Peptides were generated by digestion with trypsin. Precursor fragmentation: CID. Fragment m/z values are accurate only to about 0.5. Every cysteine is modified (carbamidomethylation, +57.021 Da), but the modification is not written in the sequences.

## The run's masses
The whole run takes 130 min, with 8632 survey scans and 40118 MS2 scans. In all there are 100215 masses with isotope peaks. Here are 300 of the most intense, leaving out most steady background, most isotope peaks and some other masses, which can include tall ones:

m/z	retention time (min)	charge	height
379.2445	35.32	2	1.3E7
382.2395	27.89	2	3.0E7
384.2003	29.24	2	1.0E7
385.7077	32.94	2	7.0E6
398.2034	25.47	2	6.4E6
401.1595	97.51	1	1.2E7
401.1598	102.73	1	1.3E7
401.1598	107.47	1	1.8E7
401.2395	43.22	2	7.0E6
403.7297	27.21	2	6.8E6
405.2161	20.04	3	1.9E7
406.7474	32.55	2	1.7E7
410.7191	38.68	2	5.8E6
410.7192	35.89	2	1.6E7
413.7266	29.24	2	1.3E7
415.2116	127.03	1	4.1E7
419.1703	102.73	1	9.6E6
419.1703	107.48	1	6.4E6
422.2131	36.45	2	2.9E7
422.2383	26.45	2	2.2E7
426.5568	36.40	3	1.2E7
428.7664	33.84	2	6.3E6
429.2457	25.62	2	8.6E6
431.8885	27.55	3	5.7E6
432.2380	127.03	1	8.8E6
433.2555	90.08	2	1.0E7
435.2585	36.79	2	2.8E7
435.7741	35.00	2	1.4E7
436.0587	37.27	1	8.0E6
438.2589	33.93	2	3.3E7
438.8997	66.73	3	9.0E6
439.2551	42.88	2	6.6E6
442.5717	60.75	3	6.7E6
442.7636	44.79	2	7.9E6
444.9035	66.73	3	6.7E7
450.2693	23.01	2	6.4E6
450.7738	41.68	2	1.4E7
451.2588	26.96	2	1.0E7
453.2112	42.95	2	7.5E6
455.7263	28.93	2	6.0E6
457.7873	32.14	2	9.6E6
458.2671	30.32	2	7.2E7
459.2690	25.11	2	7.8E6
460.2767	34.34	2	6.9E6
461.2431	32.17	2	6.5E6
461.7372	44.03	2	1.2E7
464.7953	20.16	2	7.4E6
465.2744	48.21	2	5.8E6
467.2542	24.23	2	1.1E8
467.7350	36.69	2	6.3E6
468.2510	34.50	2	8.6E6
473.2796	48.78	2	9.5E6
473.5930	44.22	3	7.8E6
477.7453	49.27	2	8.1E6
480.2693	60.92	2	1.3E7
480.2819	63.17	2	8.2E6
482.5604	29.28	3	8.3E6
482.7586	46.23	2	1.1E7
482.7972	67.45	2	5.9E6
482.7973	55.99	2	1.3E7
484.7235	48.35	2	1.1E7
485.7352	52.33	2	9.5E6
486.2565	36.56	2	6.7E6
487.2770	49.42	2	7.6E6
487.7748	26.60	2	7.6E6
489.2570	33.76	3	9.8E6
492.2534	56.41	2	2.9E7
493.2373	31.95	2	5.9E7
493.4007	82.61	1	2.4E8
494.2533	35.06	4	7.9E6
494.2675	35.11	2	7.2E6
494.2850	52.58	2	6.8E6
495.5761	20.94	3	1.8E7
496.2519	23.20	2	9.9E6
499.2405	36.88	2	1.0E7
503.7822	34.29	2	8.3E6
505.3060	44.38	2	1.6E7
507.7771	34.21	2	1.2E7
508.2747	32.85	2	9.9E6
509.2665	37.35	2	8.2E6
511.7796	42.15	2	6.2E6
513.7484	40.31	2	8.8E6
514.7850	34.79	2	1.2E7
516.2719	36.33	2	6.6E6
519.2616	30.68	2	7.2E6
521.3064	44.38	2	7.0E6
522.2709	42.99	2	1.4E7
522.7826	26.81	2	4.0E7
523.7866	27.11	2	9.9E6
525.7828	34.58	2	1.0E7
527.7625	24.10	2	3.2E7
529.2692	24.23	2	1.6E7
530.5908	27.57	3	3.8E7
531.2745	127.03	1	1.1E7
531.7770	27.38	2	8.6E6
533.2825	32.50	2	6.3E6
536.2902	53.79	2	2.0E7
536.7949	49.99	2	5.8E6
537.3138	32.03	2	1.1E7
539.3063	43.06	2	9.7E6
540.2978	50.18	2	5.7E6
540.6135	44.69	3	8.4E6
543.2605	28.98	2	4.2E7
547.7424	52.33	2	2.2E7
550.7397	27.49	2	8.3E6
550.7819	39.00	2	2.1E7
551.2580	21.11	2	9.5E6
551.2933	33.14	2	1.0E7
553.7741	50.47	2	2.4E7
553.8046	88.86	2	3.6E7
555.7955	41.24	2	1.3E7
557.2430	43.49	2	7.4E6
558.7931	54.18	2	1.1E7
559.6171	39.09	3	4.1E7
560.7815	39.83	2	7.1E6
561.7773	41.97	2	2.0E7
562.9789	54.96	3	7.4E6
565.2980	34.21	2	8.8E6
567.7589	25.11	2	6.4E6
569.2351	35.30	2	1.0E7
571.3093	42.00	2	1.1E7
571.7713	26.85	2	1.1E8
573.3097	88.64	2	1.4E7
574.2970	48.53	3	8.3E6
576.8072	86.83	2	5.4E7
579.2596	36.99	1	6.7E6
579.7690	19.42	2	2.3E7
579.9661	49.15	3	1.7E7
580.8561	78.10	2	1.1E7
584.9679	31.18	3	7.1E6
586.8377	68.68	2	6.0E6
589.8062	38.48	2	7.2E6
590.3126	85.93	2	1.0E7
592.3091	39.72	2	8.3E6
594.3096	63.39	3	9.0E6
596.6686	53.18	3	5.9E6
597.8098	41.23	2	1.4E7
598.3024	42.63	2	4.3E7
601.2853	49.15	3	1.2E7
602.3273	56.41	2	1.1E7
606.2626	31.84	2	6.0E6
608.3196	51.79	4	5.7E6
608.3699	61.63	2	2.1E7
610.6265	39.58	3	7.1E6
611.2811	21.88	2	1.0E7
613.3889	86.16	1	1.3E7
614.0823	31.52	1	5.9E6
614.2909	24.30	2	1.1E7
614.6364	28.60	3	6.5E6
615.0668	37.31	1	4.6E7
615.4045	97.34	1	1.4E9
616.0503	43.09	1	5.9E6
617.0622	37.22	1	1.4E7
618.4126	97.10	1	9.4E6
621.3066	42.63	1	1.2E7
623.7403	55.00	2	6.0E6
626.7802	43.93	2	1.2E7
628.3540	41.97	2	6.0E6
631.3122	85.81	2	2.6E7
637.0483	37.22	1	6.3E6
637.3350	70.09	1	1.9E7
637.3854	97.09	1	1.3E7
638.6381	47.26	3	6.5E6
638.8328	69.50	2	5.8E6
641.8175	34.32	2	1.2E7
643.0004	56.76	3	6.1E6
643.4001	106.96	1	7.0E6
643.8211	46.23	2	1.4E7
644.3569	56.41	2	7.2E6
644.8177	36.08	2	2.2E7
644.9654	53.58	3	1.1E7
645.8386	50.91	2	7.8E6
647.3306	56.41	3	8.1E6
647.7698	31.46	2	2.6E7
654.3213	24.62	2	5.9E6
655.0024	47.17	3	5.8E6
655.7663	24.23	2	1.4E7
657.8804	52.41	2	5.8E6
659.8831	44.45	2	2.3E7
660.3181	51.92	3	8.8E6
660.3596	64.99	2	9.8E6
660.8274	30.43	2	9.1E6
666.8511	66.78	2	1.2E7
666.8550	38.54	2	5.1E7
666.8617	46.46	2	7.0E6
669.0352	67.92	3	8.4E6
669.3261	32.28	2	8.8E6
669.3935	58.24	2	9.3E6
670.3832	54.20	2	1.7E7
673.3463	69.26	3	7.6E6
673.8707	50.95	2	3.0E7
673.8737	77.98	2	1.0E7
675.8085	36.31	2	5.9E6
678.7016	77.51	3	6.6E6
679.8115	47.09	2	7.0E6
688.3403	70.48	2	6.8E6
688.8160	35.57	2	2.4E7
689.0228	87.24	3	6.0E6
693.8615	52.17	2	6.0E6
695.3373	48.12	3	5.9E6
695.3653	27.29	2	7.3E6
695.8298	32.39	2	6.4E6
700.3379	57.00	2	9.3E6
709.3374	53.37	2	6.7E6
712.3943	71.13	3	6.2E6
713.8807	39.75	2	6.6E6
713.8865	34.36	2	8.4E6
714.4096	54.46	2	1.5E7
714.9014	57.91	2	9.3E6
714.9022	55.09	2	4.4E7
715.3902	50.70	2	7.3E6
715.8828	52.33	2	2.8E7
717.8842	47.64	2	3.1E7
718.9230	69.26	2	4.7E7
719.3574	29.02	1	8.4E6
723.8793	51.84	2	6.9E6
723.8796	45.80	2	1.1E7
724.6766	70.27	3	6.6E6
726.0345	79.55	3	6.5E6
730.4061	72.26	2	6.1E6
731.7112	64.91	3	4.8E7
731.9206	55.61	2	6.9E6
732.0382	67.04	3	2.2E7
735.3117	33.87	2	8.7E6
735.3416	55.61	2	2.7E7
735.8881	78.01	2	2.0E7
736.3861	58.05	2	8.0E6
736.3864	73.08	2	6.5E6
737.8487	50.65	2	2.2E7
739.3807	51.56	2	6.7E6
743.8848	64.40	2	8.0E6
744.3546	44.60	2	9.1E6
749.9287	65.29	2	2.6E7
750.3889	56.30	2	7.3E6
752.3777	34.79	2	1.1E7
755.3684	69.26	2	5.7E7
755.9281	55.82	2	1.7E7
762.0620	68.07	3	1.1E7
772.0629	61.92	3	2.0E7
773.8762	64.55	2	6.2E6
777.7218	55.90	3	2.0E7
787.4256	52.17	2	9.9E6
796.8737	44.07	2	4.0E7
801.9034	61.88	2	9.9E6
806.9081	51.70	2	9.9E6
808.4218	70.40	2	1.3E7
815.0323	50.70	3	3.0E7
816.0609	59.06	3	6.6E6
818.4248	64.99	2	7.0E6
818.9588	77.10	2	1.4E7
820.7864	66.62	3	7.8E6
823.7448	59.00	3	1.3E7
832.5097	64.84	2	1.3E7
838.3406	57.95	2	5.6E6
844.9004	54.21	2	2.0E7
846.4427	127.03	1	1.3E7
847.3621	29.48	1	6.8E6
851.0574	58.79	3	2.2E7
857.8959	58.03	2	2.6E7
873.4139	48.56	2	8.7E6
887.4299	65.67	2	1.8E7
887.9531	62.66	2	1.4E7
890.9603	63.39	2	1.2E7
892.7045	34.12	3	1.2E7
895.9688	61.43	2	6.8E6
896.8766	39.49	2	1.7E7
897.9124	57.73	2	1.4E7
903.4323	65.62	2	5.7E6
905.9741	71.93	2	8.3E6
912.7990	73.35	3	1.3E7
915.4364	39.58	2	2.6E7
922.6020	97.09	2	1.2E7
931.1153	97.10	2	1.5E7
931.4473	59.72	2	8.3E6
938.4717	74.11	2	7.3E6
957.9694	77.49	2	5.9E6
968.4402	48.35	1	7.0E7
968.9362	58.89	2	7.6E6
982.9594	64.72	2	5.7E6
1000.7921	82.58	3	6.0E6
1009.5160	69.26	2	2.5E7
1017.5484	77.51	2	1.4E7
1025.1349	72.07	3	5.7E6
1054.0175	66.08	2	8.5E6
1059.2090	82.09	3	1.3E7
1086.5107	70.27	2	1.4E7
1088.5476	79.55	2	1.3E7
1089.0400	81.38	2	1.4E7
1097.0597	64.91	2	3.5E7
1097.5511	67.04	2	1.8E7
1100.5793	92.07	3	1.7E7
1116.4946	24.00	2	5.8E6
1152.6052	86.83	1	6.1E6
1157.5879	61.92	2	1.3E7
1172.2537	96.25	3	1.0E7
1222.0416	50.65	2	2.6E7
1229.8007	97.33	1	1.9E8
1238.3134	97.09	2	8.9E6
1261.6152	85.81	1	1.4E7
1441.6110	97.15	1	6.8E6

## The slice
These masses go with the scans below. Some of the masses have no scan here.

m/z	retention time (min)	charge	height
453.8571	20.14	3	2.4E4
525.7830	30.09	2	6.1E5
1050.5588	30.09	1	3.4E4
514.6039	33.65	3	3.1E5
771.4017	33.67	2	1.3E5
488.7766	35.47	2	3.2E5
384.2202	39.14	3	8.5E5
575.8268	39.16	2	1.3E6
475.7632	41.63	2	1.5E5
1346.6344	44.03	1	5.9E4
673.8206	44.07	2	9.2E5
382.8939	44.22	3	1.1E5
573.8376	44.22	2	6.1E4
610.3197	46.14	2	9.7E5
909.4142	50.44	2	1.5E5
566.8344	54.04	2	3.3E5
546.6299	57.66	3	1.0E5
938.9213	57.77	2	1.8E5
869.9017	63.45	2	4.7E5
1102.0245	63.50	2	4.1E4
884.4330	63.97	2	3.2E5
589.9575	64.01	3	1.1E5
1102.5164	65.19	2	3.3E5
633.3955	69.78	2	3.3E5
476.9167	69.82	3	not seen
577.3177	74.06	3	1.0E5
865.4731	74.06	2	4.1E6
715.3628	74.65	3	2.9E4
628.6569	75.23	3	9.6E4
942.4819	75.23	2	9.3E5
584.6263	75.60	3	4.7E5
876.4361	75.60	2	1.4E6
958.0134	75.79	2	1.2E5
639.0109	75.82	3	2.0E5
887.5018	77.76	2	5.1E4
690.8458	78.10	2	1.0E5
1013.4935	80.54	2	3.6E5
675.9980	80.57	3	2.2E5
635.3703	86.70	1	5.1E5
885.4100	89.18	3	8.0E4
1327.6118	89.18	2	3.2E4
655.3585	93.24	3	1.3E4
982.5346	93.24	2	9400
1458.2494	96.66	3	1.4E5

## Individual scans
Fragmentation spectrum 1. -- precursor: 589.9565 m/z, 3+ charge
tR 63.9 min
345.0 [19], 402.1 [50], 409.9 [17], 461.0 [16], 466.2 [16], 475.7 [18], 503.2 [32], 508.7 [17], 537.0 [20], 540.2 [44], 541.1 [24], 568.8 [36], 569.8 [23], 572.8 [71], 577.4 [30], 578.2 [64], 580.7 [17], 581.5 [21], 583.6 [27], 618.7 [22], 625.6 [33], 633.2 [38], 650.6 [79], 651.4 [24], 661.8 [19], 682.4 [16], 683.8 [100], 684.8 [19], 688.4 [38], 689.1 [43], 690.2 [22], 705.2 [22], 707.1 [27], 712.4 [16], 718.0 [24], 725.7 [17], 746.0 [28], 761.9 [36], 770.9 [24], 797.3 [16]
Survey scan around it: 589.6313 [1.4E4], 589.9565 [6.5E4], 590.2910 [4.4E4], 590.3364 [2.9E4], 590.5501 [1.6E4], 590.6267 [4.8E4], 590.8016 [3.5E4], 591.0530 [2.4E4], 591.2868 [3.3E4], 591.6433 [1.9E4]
Ion assignments: 345.0: y3+; 402.1: y4+; 409.9: y8++; 466.2: y9++; 475.7: b8++; 503.2: y5+; 540.2: b9++; 568.8: b10++; 633.2: b11++ or y12++; 651.4: b5+; 683.8: b12++; 689.1: y7+ or y13++; 712.4: b13++; 770.9: y14++; 797.3: b15++
Ranked matches:
  NLYIM(ox)DALEGETGGIR (0.99)

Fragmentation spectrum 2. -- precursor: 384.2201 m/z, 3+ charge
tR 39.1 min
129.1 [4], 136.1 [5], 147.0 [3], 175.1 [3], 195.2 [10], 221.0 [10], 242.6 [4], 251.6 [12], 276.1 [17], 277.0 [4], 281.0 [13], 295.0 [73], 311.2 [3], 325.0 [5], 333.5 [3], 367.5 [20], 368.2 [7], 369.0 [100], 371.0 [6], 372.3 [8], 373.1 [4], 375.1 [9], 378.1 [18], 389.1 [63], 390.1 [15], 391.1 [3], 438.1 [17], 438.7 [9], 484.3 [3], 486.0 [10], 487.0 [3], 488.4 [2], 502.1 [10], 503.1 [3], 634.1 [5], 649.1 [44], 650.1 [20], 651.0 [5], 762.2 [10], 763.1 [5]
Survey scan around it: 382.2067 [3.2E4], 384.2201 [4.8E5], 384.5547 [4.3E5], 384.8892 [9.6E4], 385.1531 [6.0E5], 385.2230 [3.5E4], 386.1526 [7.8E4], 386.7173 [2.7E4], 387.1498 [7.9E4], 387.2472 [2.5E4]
Ion assignments: 175.1: y1+; 195.2: y3++; 242.6: y4-H2O++; 251.6: y4++; 276.1: y2+; 325.0: b5++; 371.0: y3-H2O+; 378.1: precursor-H2O+++; 389.1: y3+; 390.1: y3+ M+1; 438.1: b7++; 486.0: b4+; 487.0: b4+ M+1; 502.1: y4+; 503.1: y4+ M+1; 649.1: b5+; 650.1: b5+ M+1; 762.2: b6+; 763.1: b6+ M+1
Ranked matches:
  KLDEYLLTR (0.99)

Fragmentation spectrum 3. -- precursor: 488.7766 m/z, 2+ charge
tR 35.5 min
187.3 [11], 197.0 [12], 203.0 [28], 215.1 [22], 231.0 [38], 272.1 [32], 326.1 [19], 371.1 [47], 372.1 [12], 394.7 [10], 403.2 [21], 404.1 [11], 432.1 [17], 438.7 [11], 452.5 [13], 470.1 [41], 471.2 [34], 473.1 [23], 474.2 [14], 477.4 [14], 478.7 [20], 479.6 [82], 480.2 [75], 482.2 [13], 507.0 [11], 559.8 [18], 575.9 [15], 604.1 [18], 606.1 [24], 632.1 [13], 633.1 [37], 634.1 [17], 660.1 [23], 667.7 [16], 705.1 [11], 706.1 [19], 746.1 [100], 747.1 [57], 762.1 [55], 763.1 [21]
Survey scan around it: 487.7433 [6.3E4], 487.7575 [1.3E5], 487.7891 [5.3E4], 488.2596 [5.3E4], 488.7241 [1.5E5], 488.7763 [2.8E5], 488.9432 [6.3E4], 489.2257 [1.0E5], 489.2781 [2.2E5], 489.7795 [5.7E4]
Ion assignments: 197.0: b2-H2O+; 215.1: b2+; 272.1: y2+; 326.1: b3-H2O+; 371.1: y3+; 372.1: y3+ M+1; 432.1: y7++; 470.1: y4+; 479.6: precursor-H2O++; 507.0: b4+; 606.1: b5+; 633.1: y5+; 634.1: y5+ M+1; 705.1: b6+; 762.1: y6+; 763.1: y6+ M+1
Ranked matches:
  LTEYVVPR (0.99)

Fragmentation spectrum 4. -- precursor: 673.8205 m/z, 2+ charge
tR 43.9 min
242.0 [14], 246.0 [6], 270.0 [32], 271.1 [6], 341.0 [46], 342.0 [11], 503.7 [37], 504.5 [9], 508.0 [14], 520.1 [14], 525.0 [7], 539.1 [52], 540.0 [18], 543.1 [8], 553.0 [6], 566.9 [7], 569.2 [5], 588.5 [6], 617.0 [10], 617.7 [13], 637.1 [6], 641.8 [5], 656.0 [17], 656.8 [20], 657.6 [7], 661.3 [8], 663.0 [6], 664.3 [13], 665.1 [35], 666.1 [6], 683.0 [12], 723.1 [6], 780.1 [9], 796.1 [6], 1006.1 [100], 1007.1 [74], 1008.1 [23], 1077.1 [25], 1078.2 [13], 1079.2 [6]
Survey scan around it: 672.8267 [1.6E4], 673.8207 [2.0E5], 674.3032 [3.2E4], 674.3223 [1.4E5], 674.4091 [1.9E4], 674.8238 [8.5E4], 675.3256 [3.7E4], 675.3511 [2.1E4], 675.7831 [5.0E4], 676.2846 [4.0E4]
Ion assignments: 242.0: a3+; 246.0: y2+; 270.0: b3+; 341.0: b4+; 503.7: y9++; 508.0: y4+; 539.1: y10++; 566.9: b6+; 588.5: y11++; 617.0: y12++; 665.1: precursor-H2O++; 723.1: y6+; 780.1: y7+; 1006.1: y9+; 1007.1: y9+ M+1; 1077.1: y10+; 1078.2: y10+ M+1
Ranked matches:
  (ac)-AGVAPEGSQFDAR (0.99)

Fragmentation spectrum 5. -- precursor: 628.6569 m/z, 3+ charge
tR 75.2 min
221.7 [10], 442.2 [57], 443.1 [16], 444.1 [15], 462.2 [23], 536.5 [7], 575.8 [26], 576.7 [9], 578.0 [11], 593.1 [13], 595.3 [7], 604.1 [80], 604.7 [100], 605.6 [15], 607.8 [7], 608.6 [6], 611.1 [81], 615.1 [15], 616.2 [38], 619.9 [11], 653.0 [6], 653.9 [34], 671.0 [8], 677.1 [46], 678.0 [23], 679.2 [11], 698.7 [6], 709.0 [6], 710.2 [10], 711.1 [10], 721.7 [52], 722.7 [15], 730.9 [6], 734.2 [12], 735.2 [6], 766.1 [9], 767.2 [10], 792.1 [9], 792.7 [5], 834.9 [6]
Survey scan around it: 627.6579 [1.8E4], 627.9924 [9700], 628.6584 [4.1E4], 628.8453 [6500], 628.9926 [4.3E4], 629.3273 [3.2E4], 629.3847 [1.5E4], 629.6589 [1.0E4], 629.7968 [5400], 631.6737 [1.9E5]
Ion assignments: 221.7: y4++; 442.2: y4+; 443.1: y4+ M+1; 575.8: y10++; 578.0: b5+; 595.3: y11-H2O++; 604.7: y11++; 607.8: b11++; 653.9: y12++; 677.1: b6+; 678.0: b6+ M+1; 710.2: y13++; 721.7: b13++; 734.2: b7+; 735.2: b7+ M+1; 792.1: y14++
Ranked matches:
  DSVYLVGGPYYDIPLGR (0.90)

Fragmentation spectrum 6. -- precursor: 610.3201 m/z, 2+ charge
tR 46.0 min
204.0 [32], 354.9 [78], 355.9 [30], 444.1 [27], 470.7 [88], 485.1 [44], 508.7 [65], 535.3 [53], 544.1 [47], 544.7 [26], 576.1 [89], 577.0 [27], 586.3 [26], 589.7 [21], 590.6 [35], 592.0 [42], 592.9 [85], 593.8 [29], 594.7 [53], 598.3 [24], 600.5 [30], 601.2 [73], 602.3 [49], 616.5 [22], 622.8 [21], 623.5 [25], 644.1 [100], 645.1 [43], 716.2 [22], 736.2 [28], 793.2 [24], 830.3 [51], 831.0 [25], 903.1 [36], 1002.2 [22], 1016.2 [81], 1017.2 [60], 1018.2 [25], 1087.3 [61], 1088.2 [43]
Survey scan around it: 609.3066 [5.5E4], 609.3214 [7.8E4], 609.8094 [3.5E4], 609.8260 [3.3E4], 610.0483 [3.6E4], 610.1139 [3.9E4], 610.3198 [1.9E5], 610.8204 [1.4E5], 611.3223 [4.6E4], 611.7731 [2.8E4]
Ion assignments: 204.0: y2+; 508.7: b9++; 544.1: b10++; 576.1: y6+; 577.0: y6+ M+1; 601.2: precursor-H2O++; 644.1: b5+; 645.1: b5+ M+1; 903.1: b8+; 1016.2: b9+; 1017.2: b9+ M+1; 1087.3: b10+; 1088.2: b10+ M+1
Ranked matches:
  KWDTISTAIAN (0.35)

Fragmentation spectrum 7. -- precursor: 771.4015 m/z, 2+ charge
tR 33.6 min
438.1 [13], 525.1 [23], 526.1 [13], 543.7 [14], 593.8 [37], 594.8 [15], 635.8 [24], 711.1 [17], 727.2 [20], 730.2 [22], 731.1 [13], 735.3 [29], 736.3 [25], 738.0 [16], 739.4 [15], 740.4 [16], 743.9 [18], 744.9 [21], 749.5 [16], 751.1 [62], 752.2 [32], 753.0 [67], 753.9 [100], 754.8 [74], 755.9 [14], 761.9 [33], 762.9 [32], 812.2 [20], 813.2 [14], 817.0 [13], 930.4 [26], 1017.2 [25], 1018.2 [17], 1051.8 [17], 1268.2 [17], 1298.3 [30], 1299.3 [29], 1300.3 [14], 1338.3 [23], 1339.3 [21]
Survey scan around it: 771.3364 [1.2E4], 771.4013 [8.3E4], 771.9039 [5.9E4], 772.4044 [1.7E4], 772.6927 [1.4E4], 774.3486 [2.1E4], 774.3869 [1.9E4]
Ion assignments: 438.1: y4+; 525.1: y5+; 711.1: y7+; 730.2: b6+; 731.1: b6+ M+1; 761.9: precursor-H2O++; 812.2: y8+; 1017.2: b9+; 1018.2: b9+ M+1; 1298.3: y12+; 1299.3: y12+ M+1; 1338.3: b12+; 1339.3: b12+ M+1
Ranked matches:
  SRPIYITGESYAGK (0.90)

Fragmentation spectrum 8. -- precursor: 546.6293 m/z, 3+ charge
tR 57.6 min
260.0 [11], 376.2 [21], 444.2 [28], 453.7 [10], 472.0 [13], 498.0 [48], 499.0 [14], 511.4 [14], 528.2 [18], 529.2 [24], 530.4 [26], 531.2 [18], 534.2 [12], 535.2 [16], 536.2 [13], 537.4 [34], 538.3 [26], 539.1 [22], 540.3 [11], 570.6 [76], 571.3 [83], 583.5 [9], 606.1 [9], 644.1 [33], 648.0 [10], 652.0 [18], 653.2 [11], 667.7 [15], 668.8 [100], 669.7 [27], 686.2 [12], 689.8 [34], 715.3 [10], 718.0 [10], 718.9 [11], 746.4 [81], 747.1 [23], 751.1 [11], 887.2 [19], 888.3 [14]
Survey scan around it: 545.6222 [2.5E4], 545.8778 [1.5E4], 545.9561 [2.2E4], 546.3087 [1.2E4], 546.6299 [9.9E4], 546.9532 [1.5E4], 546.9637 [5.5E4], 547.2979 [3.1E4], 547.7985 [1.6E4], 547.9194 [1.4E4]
Ion assignments: -
Ranked matches: no reliable match

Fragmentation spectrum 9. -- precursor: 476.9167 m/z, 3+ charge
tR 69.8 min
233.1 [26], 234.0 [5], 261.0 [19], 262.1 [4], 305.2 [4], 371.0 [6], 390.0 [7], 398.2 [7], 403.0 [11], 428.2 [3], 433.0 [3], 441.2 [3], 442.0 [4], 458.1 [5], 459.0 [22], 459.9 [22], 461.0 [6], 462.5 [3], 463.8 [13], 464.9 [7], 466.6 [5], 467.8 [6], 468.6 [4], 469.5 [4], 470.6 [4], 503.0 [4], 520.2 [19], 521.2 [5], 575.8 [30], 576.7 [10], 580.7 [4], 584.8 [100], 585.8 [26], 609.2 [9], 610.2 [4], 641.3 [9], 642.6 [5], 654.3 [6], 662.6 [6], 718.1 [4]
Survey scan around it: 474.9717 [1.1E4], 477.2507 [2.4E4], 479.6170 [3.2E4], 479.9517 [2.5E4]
Ion assignments: 233.1: a2+; 261.0: b2+; 305.2: y5++; 398.2: y6++; 459.0: b7++; 463.8: y7++; 503.0: b4+; 520.2: y8++; 584.8: y9++; 609.2: y5+; 610.2: y5+ M+1; 641.3: y10++
Ranked matches:
  FLELMWPHLDK (0.99)

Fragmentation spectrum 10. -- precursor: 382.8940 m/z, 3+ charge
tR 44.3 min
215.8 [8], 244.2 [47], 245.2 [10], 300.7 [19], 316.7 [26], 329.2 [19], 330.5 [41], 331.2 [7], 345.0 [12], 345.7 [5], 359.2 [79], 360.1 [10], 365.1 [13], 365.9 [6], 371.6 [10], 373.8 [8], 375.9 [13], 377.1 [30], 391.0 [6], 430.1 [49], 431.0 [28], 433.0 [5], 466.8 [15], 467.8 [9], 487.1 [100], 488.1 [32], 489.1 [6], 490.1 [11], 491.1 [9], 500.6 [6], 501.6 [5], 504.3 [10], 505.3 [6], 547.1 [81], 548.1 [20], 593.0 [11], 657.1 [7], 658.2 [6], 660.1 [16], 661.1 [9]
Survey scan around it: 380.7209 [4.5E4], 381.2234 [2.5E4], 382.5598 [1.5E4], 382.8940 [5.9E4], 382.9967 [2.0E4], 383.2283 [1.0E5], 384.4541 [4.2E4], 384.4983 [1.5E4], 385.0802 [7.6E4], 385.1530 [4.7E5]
Ion assignments: 244.2: y4++; 300.7: y5++; 329.2: y6++; 330.5: b6++; 359.2: b7++; 377.1: precursor-H2O+++; 391.0: b3+; 430.1: y3+; 487.1: y4+; 488.1: y4+ M+1; 490.1: b4+; 547.1: b5+; 548.1: b5+ M+1; 657.1: y6+; 660.1: b6+; 661.1: b6+ M+1
Ranked matches:
  KYVVGIGPWK (0.99)

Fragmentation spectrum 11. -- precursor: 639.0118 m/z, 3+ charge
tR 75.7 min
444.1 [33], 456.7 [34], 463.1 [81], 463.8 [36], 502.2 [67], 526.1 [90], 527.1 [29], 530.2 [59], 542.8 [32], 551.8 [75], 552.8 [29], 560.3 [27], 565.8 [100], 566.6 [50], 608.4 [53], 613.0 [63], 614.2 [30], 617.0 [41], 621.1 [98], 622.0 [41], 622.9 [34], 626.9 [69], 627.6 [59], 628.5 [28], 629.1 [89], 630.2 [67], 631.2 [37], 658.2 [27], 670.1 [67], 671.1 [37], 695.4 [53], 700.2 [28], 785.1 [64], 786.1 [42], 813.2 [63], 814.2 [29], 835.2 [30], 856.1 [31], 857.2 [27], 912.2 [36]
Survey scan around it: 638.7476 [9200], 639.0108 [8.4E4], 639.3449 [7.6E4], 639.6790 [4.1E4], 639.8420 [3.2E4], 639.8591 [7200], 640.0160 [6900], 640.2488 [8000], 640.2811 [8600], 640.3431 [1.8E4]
Ion assignments: 502.2: y11++; 526.1: y6+; 527.1: y6+ M+1; 530.2: b10++; 551.8: y12++; 565.8: b11++; 608.4: y13++; 613.0: y7+; 614.2: y7+ M+1; 629.1: b6+; 670.1: y8+; 671.1: y8+ M+1; 695.4: b14++; 700.2: b7+; 785.1: y9+; 786.1: y9+ M+1; 813.2: b8+; 856.1: y10+
Ranked matches:
  LSSELVAIVFADGSPAGGPK (0.99)

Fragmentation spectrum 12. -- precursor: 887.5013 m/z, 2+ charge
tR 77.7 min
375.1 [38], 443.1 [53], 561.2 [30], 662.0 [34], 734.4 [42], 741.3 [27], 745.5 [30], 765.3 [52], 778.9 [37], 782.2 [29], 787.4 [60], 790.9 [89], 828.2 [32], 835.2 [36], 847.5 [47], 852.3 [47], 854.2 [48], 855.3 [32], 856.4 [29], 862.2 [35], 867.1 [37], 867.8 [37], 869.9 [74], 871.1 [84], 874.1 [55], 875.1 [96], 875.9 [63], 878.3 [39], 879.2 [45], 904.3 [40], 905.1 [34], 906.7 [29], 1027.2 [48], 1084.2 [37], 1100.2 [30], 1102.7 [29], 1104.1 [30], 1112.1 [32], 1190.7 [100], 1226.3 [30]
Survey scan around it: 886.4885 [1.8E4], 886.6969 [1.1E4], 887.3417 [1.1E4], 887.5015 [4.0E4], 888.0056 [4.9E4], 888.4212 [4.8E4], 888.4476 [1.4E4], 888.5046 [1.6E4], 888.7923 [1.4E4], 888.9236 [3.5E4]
Ion assignments: 375.1: y3+; 561.2: y5+; 662.0: y6+; 852.3: b9-H2O+ or y16++; 878.3: precursor-H2O++; 904.3: y8+
Ranked matches:
  ALSVLGESIIETSVSLR (0.90)

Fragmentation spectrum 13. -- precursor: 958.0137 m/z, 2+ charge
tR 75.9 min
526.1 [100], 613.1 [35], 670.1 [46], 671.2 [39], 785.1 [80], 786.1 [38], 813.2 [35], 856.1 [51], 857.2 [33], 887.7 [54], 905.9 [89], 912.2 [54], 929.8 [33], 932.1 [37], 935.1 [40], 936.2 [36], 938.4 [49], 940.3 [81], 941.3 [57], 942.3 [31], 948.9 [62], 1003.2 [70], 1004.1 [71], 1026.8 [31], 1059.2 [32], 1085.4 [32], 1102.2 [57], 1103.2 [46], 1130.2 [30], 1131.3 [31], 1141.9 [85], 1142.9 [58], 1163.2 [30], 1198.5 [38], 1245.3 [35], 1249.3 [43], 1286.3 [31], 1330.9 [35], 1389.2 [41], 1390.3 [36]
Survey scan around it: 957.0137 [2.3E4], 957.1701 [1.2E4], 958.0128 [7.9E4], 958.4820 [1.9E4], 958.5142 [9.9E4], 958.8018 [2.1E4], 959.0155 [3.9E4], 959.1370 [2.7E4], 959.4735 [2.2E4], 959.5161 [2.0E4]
Same neutral mass as scan 11, at another charge and at about the same time. Shared peaks include that scan's b8+, y6+, y7+, y8+, y9+ and y10+.
Ion assignments: 526.1: y6+; 613.1: y7+; 670.1: y8+; 785.1: y9+; 786.1: y9+ M+1; 813.2: b8+; 856.1: y10+; 857.2: y10+ M+1; 912.2: b9+; 948.9: precursor-H2O++; 1003.2: y11+; 1102.2: y12+; 1103.2: y12+ M+1; 1130.2: b11+; 1286.3: y14+
Ranked matches:
  LSSELVAIVFADGSPAGGPK (0.90)

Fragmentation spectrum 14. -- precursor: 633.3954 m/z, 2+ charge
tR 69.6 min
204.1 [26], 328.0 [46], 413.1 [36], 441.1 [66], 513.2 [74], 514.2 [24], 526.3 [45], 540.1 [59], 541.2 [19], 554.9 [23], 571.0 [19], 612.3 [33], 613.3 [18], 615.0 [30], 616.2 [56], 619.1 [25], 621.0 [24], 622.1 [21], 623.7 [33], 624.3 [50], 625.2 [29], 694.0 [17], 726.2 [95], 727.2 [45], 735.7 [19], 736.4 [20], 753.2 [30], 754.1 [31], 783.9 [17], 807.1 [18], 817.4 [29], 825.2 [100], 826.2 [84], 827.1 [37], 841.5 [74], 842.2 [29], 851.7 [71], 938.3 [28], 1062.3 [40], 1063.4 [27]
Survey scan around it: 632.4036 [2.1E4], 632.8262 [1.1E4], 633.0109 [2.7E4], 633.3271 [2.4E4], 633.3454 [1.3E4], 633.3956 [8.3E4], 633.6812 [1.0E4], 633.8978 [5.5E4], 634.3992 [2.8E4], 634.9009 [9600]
Ion assignments: 204.1: y2+; 328.0: b3+; 413.1: y8++ or a4+; 441.1: b4+; 513.2: y5+; 514.2: y5+ M+1; 526.3: y10++; 540.1: b5+; 541.2: b5+ M+1; 612.3: y6+; 613.3: y6+ M+1; 624.3: precursor-H2O++; 726.2: y7+; 727.2: y7+ M+1; 753.2: b7+; 825.2: y8+; 938.3: y9+; 1062.3: b10+; 1063.4: b10+ M+1
Ranked matches:
  VDLIVNVPVLGK (0.99)

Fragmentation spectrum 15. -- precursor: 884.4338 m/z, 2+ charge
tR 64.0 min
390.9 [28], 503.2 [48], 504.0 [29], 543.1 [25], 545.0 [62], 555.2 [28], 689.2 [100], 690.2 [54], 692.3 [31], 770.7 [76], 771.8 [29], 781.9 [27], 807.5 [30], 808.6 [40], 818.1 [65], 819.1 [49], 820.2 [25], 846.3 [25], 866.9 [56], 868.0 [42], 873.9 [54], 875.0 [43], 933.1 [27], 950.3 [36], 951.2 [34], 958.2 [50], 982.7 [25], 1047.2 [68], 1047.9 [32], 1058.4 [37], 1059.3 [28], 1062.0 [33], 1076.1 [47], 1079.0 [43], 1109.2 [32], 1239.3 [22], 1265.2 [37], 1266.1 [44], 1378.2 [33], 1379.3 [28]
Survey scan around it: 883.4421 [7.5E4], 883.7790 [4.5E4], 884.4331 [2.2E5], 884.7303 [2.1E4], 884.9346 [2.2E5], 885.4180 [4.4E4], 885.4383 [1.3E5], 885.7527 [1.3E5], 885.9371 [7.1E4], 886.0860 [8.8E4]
Ion assignments: 390.9: b3+; 503.2: y5+; 689.2: y7+; 690.2: y7+ M+1; 770.7: y14++; 818.1: y8+; 933.1: b8-NH3+; 950.3: b8+; 1265.2: b11+
Ranked matches:
  NLYIM(ox)DALEGETGGIR (0.90)

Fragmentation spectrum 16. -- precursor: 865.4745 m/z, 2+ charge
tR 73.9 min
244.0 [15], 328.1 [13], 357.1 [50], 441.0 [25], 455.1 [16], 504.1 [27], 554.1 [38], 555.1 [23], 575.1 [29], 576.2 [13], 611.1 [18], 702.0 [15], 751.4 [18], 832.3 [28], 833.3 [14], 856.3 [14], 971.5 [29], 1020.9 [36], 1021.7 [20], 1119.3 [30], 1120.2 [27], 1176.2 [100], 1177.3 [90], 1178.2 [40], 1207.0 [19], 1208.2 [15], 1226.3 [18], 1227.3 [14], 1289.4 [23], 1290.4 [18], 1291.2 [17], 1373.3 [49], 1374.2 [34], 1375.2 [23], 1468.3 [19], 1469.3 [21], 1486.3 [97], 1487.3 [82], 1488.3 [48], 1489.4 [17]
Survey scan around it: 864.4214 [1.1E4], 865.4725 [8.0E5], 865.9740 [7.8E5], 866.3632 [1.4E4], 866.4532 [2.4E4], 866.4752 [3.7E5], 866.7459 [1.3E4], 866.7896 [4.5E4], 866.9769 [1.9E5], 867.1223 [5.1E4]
Ion assignments: 244.0: y2+; 328.1: b3+; 357.1: y3+; 441.0: b4+; 504.1: y4+; 554.1: b5+; 575.1: y5+; 576.2: y5+ M+1; 611.1: b6+; 751.4: y15++; 832.3: y8+; 833.3: y8+ M+1; 856.3: precursor-H2O++; 1119.3: y11+; 1120.2: y11+ M+1; 1176.2: y12+; 1177.3: y12+ M+1; 1226.3: b13+; 1227.3: b13+ M+1; 1289.4: y13+; 1290.4: y13+ M+1
Ranked matches:
  VEVLLGGDDGSLAFIPK (0.99)

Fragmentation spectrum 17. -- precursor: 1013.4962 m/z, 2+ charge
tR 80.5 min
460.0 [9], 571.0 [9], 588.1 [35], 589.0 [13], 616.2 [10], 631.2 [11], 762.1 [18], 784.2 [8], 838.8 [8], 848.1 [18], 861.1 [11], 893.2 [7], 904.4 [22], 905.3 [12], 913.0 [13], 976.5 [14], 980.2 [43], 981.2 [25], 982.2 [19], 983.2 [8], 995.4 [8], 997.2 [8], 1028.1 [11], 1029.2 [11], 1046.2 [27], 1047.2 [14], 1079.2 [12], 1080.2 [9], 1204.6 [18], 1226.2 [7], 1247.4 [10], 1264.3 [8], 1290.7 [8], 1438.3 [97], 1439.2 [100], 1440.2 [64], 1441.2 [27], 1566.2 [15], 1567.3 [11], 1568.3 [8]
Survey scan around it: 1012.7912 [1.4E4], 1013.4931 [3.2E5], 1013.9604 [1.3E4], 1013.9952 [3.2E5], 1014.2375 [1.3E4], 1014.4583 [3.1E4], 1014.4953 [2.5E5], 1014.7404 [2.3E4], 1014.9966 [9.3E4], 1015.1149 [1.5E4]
Ion assignments: 460.0: b4+; 571.0: b5-NH3+; 588.1: b5+; 589.0: b5+ M+1; 631.2: y5+; 762.1: y6+; 784.2: y13++; 838.8: y14-H2O++; 848.1: y14++; 893.2: y7+; 904.4: y15++; 980.2: y8+; 981.2: y8+ M+1; 1029.2: b9-NH3+; 1046.2: b9+; 1047.2: b9+ M+1; 1079.2: y9+; 1080.2: y9+ M+1; 1226.2: y10+; 1247.4: b11-NH3+; 1264.3: b11+; 1438.3: y12+; 1439.2: y12+ M+1; 1566.2: y13+; 1567.3: y13+ M+1
Ranked matches:
  AFLQQPDFVSMMQDIQK (0.99)

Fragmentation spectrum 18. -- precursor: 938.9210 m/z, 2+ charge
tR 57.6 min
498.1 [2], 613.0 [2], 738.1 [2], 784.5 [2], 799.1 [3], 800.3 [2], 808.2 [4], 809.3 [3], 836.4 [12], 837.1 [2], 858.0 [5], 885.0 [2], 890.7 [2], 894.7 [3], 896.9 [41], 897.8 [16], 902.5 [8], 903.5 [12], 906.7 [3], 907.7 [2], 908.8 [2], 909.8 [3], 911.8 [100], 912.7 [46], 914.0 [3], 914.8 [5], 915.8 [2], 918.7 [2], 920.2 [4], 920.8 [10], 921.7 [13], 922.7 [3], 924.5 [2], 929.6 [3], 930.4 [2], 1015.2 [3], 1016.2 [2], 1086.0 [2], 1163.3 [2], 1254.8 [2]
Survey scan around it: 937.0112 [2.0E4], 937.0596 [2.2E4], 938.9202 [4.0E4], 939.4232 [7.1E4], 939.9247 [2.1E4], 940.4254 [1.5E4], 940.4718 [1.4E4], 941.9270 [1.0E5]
Ion assignments: -
Ranked matches: no confident match

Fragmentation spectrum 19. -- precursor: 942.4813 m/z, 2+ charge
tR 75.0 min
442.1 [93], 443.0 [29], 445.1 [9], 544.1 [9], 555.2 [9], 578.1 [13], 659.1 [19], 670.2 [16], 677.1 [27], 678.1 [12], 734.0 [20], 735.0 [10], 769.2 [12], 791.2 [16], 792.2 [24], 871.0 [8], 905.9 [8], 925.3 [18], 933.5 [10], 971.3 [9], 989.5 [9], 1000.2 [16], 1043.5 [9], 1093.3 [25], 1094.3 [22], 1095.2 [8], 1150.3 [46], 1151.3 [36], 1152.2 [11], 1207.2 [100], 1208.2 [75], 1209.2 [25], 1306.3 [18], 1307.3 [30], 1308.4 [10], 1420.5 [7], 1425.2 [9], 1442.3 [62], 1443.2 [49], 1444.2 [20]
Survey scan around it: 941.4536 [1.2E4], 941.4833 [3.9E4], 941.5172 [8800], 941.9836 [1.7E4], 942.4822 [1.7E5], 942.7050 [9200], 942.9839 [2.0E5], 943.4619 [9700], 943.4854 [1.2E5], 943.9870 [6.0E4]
Same neutral mass as scan 5, at another charge and at about the same time. The peaks in common include scan 5's b5+, b6+, b7+ and y4+.
Ion assignments: 442.1: y4+; 443.0: y4+ M+1; 555.2: y5+; 578.1: b5+; 659.1: b6-H2O+; 670.2: y6+; 677.1: b6+; 678.1: b6+ M+1; 734.0: b7+; 735.0: b7+ M+1; 791.2: b8+; 933.5: precursor-H2O++; 1093.3: y9+; 1094.3: y9+ M+1; 1150.3: y10+; 1151.3: y10+ M+1; 1207.2: y11+; 1208.2: y11+ M+1; 1306.3: y12+; 1442.3: b13+; 1443.2: b13+ M+1
Ranked matches:
  DSVYLVGGPYYDIPLGR (0.99)

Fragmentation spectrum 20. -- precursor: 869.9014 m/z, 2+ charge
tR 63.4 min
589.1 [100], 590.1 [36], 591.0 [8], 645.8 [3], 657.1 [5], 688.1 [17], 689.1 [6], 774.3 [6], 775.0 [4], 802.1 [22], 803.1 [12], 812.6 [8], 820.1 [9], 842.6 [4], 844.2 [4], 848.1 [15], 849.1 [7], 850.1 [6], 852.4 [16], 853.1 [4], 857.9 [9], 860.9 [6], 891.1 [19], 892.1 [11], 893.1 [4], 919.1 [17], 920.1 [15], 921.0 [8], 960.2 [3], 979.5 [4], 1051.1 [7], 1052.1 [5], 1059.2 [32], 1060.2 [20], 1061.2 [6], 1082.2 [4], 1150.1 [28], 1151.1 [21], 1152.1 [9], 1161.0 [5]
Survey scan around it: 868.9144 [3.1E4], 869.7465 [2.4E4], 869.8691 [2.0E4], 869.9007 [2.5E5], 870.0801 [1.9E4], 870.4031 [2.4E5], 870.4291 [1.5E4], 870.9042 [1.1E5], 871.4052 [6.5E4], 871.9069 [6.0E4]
Ion assignments: 589.1: y5+; 590.1: y5+ M+1; 657.1: b6+; 688.1: y6+; 689.1: y6+ M+1; 802.1: b7-H2O+; 803.1: b7-H2O+ M+1; 820.1: b7+; 848.1: y7+; 849.1: y7+ M+1; 891.1: b8+; 892.1: b8+ M+1; 919.1: y8+; 1051.1: b9+; 1052.1: b9+ M+1; 1082.2: y9+; 1150.1: b10+; 1151.1: b10+ M+1
Ranked matches:
  (ac)-AELAETYACVPSTER (0.90)

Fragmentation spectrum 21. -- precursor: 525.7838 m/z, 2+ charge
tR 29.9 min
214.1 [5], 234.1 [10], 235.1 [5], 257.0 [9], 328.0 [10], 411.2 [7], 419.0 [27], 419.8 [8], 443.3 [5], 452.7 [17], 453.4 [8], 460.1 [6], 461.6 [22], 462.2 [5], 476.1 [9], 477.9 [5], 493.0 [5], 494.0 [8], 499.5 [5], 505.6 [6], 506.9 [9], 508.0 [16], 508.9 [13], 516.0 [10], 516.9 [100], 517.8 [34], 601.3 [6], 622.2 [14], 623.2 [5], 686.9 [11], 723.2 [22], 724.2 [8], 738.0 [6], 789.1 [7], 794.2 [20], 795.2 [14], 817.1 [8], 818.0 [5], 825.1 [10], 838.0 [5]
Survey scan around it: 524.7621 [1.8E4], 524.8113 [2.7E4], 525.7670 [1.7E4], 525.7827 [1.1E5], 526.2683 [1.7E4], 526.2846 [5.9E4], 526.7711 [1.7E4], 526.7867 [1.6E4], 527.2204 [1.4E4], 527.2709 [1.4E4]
Ion assignments: 234.1: y2+; 257.0: b3+; 328.0: b4+; 411.2: b5-H2O+; 461.6: y8++; 476.1: y4-H2O+; 494.0: y4+; 516.9: precursor-H2O++; 622.2: y5+; 623.2: y5+ M+1; 723.2: y6+; 724.2: y6+ M+1; 794.2: y7+; 817.1: b8+; 818.0: b8+ M+1
Ranked matches:
  AGQATQFLSK (0.99)

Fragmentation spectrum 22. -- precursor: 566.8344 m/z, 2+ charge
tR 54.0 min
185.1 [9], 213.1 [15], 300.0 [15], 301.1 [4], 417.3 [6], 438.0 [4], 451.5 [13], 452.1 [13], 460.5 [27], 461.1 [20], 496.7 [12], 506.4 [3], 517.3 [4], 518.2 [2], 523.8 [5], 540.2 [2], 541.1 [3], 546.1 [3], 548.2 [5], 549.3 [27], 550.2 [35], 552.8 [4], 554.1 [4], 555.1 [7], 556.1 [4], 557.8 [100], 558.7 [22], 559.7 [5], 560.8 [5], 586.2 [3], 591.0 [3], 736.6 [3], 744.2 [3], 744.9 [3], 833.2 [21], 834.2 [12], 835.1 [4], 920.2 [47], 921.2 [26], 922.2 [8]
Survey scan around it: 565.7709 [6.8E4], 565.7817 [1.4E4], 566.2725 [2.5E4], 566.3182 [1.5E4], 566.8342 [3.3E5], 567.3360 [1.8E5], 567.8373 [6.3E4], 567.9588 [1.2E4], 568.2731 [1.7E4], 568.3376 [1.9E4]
Ion assignments: 185.1: a2+; 213.1: b2+; 300.0: b3+; 451.5: y8-H2O++; 460.5: y8++; 517.3: y9++; 557.8: precursor-H2O++; 833.2: y7+; 834.2: y7+ M+1; 920.2: y8+; 921.2: y8+ M+1
Ranked matches:
  VLSPLVDVYK (0.65)

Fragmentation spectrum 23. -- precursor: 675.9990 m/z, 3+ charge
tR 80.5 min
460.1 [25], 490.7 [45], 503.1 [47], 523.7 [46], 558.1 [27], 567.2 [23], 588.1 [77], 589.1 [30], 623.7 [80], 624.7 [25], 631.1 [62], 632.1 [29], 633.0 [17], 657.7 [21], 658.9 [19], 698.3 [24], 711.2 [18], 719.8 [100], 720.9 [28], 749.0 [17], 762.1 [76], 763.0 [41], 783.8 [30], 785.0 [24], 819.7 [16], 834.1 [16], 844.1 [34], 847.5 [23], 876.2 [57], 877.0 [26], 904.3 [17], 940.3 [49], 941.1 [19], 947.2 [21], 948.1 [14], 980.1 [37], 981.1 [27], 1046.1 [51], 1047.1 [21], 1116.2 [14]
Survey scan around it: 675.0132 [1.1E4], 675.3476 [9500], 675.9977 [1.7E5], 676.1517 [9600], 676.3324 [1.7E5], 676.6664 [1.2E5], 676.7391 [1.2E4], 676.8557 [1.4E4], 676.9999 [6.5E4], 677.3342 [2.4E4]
The same neutral mass as scan 17, in a different charge state and at about the same time. The peaks in common include that scan's b4+, b5+, y5+, y6+, y13++ and y15++.
Ion assignments: 460.1: b4+; 490.7: y8++; 503.1: y4+; 523.7: b9++; 558.1: b10-H2O++; 567.2: b10++; 588.1: b5+; 589.1: b5+ M+1; 623.7: b11-H2O++; 631.1: y5+; 632.1: y5+ M+1; 698.3: b12++; 719.8: y12++; 762.1: y6+; 763.0: y6+ M+1; 783.8: y13++; 819.7: b14++; 876.2: b15++; 904.3: y15++; 940.3: b16++; 947.2: b8+; 948.1: b8+ M+1
Ranked matches:
  AFLQQPDFVSMMQDIQK (0.99)

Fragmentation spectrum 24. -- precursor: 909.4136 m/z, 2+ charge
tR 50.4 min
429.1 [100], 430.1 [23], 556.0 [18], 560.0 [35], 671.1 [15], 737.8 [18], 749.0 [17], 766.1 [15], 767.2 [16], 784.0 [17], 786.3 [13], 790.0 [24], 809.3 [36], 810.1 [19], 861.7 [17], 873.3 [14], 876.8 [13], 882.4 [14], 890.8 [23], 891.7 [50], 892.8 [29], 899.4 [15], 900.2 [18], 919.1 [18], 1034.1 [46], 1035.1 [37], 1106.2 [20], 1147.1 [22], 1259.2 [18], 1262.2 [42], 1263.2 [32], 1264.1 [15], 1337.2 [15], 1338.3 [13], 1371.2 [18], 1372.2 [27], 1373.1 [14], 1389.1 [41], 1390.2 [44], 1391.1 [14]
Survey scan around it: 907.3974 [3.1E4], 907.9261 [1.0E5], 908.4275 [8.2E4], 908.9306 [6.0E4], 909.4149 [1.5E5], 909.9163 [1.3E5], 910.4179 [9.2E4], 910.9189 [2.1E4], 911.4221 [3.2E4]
Ion assignments: 429.1: y4+; 430.1: y4+ M+1; 556.0: b5+; 560.0: y5+; 671.1: b6+; 766.1: b7-H2O+; 767.2: b7-NH3+; 790.0: y7+; 809.3: y14++; 900.2: precursor-H2O++; 919.1: y8+; 1034.1: y9+; 1035.1: y9+ M+1; 1147.1: y10+; 1262.2: y11+; 1263.2: y11+ M+1; 1371.2: b12-H2O+
Ranked matches:
  SLNQLDLDEDDMPQGK (0.99)

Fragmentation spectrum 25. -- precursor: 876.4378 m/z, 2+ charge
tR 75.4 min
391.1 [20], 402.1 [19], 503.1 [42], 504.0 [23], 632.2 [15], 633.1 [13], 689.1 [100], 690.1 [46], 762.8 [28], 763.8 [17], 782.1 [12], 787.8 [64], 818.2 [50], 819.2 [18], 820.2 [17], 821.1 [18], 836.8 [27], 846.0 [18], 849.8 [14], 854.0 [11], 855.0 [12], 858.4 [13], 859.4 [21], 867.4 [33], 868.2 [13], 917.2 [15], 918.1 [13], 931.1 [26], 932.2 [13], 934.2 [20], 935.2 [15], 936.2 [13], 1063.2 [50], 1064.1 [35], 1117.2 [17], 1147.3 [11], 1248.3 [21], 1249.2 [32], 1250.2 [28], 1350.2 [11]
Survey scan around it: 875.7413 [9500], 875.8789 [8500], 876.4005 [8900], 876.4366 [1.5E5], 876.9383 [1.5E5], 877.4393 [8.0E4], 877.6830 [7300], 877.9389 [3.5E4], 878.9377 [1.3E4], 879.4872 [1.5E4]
Relative to scan 1, this peptide measures about 15.99 Da lighter. Shared peaks include scan 1's y4+ and y5+. Moved by the same mass, divided by the ion's charge: scan 1's y14++ to 762.8.
Ion assignments: 391.1: b3+; 402.1: y4+; 503.1: y5+; 632.2: y6+; 689.1: y7+; 690.1: y7+ M+1; 762.8: y14++; 818.2: y8+; 819.2: y8+ M+1; 821.1: b7+; 867.4: precursor-H2O++; 917.2: b8-NH3+; 931.1: y9+; 932.2: y9+ M+1; 934.2: b8+; 935.2: b8+ M+1; 1063.2: b9+; 1064.1: b9+ M+1; 1117.2: y11+; 1248.3: y12+; 1249.2: b11+; 1250.2: b11+ M+1; 1350.2: b12+
Ranked matches:
  NLYIMDALEGETGGIR (0.99)

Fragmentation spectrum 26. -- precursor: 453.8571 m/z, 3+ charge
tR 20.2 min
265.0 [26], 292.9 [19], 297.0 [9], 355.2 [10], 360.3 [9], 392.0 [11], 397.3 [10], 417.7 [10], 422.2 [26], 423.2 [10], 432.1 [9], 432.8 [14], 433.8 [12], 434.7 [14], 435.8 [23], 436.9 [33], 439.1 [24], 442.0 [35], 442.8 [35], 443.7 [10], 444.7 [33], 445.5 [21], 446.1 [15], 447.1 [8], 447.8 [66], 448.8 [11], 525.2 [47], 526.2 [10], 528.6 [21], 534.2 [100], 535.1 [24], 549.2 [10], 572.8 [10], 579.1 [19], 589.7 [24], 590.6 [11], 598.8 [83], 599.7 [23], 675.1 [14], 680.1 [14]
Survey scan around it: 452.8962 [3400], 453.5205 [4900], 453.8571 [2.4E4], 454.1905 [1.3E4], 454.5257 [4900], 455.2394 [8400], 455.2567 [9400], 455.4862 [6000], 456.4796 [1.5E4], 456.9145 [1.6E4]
Ion assignments: -
Ranked matches: unassigned

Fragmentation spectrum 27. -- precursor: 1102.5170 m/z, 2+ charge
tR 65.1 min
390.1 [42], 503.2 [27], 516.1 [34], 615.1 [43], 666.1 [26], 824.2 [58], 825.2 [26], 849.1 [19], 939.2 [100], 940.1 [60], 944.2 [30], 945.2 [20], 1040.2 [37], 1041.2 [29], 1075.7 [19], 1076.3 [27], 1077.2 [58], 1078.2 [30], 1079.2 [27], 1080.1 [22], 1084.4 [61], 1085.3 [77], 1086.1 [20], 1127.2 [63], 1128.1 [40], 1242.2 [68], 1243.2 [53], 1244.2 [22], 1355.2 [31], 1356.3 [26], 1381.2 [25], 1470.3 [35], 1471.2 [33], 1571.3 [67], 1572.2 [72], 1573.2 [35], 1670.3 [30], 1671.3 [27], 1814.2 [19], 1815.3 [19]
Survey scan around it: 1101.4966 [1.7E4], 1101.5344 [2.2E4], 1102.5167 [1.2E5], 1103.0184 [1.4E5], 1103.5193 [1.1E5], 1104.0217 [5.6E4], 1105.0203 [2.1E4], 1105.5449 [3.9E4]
Ion assignments: 390.1: y3+; 503.2: y4+; 615.1: b6-H2O+; 666.1: y5+; 824.2: y7+; 825.2: y7+ M+1; 849.1: b8+; 939.2: y8+; 940.1: y8+ M+1; 944.2: b9-H2O+; 945.2: b9-H2O+ M+1; 1040.2: y9+; 1041.2: y9+ M+1; 1077.2: b10+; 1078.2: b10+ M+1; 1127.2: y10+; 1128.1: y10+ M+1; 1242.2: y11+; 1243.2: y11+ M+1; 1355.2: y12+; 1356.3: y12+ M+1; 1470.3: y13+; 1471.2: y13+ M+1; 1571.3: y14+; 1572.2: y14+ M+1
Ranked matches:
  EGSLFVTDLDSTN(deam)GTYINEK (0.95)

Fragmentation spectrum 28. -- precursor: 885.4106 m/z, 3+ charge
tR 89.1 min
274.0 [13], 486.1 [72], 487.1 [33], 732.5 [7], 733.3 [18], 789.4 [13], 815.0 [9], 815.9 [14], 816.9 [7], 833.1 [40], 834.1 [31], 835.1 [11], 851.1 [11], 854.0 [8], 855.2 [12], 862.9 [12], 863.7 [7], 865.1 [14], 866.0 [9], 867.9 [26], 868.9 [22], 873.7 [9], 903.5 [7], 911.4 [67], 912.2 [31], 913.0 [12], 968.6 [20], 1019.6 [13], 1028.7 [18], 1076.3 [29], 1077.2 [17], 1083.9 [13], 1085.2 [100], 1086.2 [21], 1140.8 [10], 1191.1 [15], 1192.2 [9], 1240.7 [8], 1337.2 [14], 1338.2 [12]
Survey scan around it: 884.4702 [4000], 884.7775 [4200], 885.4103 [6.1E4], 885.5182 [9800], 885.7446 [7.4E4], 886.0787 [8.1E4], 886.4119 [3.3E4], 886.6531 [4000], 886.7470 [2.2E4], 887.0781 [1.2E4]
Ion assignments: 274.0: y2+; 486.1: y4+; 732.5: y12++; 789.4: y13++; 815.0: b6-H2O+; 833.1: b6+; 862.9: y14++; 911.4: y15++; 912.2: b7-H2O+; 913.0: b7-H2O+ M+1; 1028.7: b16++; 1085.2: b17++; 1191.1: b19++; 1240.7: b20++; 1337.2: b10+; 1338.2: b10+ M+1
Ranked matches:
  YYETYLPFLFEACNDEIPDVR (0.90)

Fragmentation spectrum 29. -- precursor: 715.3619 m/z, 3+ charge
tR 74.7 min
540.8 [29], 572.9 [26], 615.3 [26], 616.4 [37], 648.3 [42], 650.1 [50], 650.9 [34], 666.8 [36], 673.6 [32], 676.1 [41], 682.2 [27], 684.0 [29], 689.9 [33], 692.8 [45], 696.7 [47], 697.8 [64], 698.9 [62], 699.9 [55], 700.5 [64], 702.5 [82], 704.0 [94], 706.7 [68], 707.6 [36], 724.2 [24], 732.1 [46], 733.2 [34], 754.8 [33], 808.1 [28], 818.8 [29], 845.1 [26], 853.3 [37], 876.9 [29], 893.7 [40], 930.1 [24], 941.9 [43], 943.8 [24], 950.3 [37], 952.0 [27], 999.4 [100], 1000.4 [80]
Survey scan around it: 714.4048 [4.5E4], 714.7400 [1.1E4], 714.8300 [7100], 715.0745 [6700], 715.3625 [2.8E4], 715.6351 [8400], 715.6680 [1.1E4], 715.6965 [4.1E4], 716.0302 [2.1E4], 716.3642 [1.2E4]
Ion assignments: 666.8: y13++; 702.5: y14++; 706.7: b13++; 893.7: b17++; 950.3: b18++; 999.4: b19++
Ranked matches:
  AFLYM(ox)VAQCAGAICGVGLVK (0.60)

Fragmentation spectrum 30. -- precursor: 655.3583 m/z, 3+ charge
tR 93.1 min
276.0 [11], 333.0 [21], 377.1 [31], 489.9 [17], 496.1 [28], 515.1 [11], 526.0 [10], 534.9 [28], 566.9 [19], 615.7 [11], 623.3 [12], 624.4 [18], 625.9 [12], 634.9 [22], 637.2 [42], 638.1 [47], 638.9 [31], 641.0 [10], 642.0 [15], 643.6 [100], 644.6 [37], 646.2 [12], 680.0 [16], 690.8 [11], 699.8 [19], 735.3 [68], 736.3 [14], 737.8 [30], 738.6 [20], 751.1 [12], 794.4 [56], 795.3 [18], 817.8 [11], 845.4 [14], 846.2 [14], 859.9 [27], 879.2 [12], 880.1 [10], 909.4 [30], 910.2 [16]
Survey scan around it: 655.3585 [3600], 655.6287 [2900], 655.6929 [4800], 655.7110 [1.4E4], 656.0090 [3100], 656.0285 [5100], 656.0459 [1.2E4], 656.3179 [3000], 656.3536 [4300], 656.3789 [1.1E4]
Ion assignments: 377.1: y3+; 624.4: b11++; 794.4: b14++; 859.9: b15++; 909.4: b16++
Ranked matches:
  VLM(ox)ENLAIEAFQVLMVK (0.90)

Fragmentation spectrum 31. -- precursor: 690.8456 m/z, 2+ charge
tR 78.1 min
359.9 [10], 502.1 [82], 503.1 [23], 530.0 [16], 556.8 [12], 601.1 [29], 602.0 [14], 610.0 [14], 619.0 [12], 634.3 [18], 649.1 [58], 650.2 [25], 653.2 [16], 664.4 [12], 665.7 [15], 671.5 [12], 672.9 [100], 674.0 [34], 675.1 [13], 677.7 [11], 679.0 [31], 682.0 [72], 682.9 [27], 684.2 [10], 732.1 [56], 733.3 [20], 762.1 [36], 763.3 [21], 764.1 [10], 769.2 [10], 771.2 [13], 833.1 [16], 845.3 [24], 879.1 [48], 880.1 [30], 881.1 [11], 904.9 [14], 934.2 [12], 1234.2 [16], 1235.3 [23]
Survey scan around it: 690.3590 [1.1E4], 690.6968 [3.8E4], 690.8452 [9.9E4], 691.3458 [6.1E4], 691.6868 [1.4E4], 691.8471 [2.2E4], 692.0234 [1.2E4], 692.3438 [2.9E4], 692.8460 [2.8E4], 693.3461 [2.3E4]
Ion assignments: 359.9: b3+; 502.1: y4+; 503.1: y4+ M+1; 530.0: b5-H2O+; 619.0: b6+; 649.1: y5+; 650.2: y5+ M+1; 682.0: precursor-H2O++; 732.1: b7+; 762.1: y6+; 833.1: y7+; 879.1: b8+; 880.1: b8+ M+1; 934.2: y8+; 1234.2: b11+
Ranked matches:
  (ac)-MDASTALFNQLK (0.99)

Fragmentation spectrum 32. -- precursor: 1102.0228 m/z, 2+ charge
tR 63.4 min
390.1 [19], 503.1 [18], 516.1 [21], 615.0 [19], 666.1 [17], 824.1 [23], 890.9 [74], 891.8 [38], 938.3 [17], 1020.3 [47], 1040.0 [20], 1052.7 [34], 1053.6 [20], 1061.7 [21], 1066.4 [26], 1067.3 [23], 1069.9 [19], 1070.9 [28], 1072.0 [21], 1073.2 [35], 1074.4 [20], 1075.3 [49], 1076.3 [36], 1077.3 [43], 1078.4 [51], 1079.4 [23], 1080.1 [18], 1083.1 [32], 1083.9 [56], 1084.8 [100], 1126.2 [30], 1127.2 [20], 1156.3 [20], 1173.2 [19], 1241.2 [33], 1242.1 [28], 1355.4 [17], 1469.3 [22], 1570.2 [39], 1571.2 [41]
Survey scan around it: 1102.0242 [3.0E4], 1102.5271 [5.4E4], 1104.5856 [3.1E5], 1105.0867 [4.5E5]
Relative to scan 27, this peptide measures about 0.99 Da lighter. Recurring here: scan 27's b10+, y3+, y4+, y5+ and y7+.
Ion assignments: 390.1: y3+; 503.1: y4+; 516.1: b5-H2O+; 615.0: b6-H2O+; 666.1: y5+; 824.1: y7+; 938.3: y8+; 1077.3: b10+; 1126.2: y10+; 1127.2: y10+ M+1; 1241.2: y11+; 1242.1: y11+ M+1; 1469.3: y13+
Ranked matches:
  EGSLFVTDLDSTNGTYINEK (0.90)

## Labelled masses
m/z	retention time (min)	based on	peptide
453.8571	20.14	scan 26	no label
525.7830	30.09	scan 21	AGQATQFLSK
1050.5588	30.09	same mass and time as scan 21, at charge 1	AGQATQFLSK
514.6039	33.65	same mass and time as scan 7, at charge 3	SRPIYITGESYAGK
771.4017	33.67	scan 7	SRPIYITGESYAGK
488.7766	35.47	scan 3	LTEYVVPR
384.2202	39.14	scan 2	KLDEYLLTR
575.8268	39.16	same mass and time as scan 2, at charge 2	KLDEYLLTR
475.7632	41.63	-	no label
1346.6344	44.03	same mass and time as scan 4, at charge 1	(ac)-AGVAPEGSQFDAR
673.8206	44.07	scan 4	(ac)-AGVAPEGSQFDAR
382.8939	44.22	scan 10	KYVVGIGPWK
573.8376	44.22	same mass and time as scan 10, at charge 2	KYVVGIGPWK
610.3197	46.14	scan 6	KWDTISTAIAN (only a guess)
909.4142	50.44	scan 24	SLNQLDLDEDDMPQGK
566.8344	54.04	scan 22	VLSPLVDVYK (uncertain)
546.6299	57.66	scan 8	no label
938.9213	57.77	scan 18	no label
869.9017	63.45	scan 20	(ac)-AELAETYACVPSTER
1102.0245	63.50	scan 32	EGSLFVTDLDSTNGTYINEK
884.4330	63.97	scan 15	NLYIM(ox)DALEGETGGIR
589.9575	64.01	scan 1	NLYIM(ox)DALEGETGGIR
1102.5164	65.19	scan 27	EGSLFVTDLDSTN(deam)GTYINEK
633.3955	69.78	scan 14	VDLIVNVPVLGK
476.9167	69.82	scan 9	FLELMWPHLDK
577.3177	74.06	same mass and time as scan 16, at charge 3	VEVLLGGDDGSLAFIPK
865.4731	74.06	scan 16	VEVLLGGDDGSLAFIPK
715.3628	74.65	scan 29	AFLYM(ox)VAQCAGAICGVGLVK (uncertain)
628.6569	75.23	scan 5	DSVYLVGGPYYDIPLGR
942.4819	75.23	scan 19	DSVYLVGGPYYDIPLGR
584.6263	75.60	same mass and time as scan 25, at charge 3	NLYIMDALEGETGGIR
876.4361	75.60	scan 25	NLYIMDALEGETGGIR
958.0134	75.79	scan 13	LSSELVAIVFADGSPAGGPK
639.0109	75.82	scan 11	LSSELVAIVFADGSPAGGPK
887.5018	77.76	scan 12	ALSVLGESIIETSVSLR
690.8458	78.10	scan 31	(ac)-MDASTALFNQLK
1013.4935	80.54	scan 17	AFLQQPDFVSMMQDIQK
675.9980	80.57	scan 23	AFLQQPDFVSMMQDIQK
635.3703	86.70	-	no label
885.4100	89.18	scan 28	YYETYLPFLFEACNDEIPDVR
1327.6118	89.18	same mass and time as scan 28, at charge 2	YYETYLPFLFEACNDEIPDVR
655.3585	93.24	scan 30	VLM(ox)ENLAIEAFQVLMVK
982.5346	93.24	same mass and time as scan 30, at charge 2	VLM(ox)ENLAIEAFQVLMVK
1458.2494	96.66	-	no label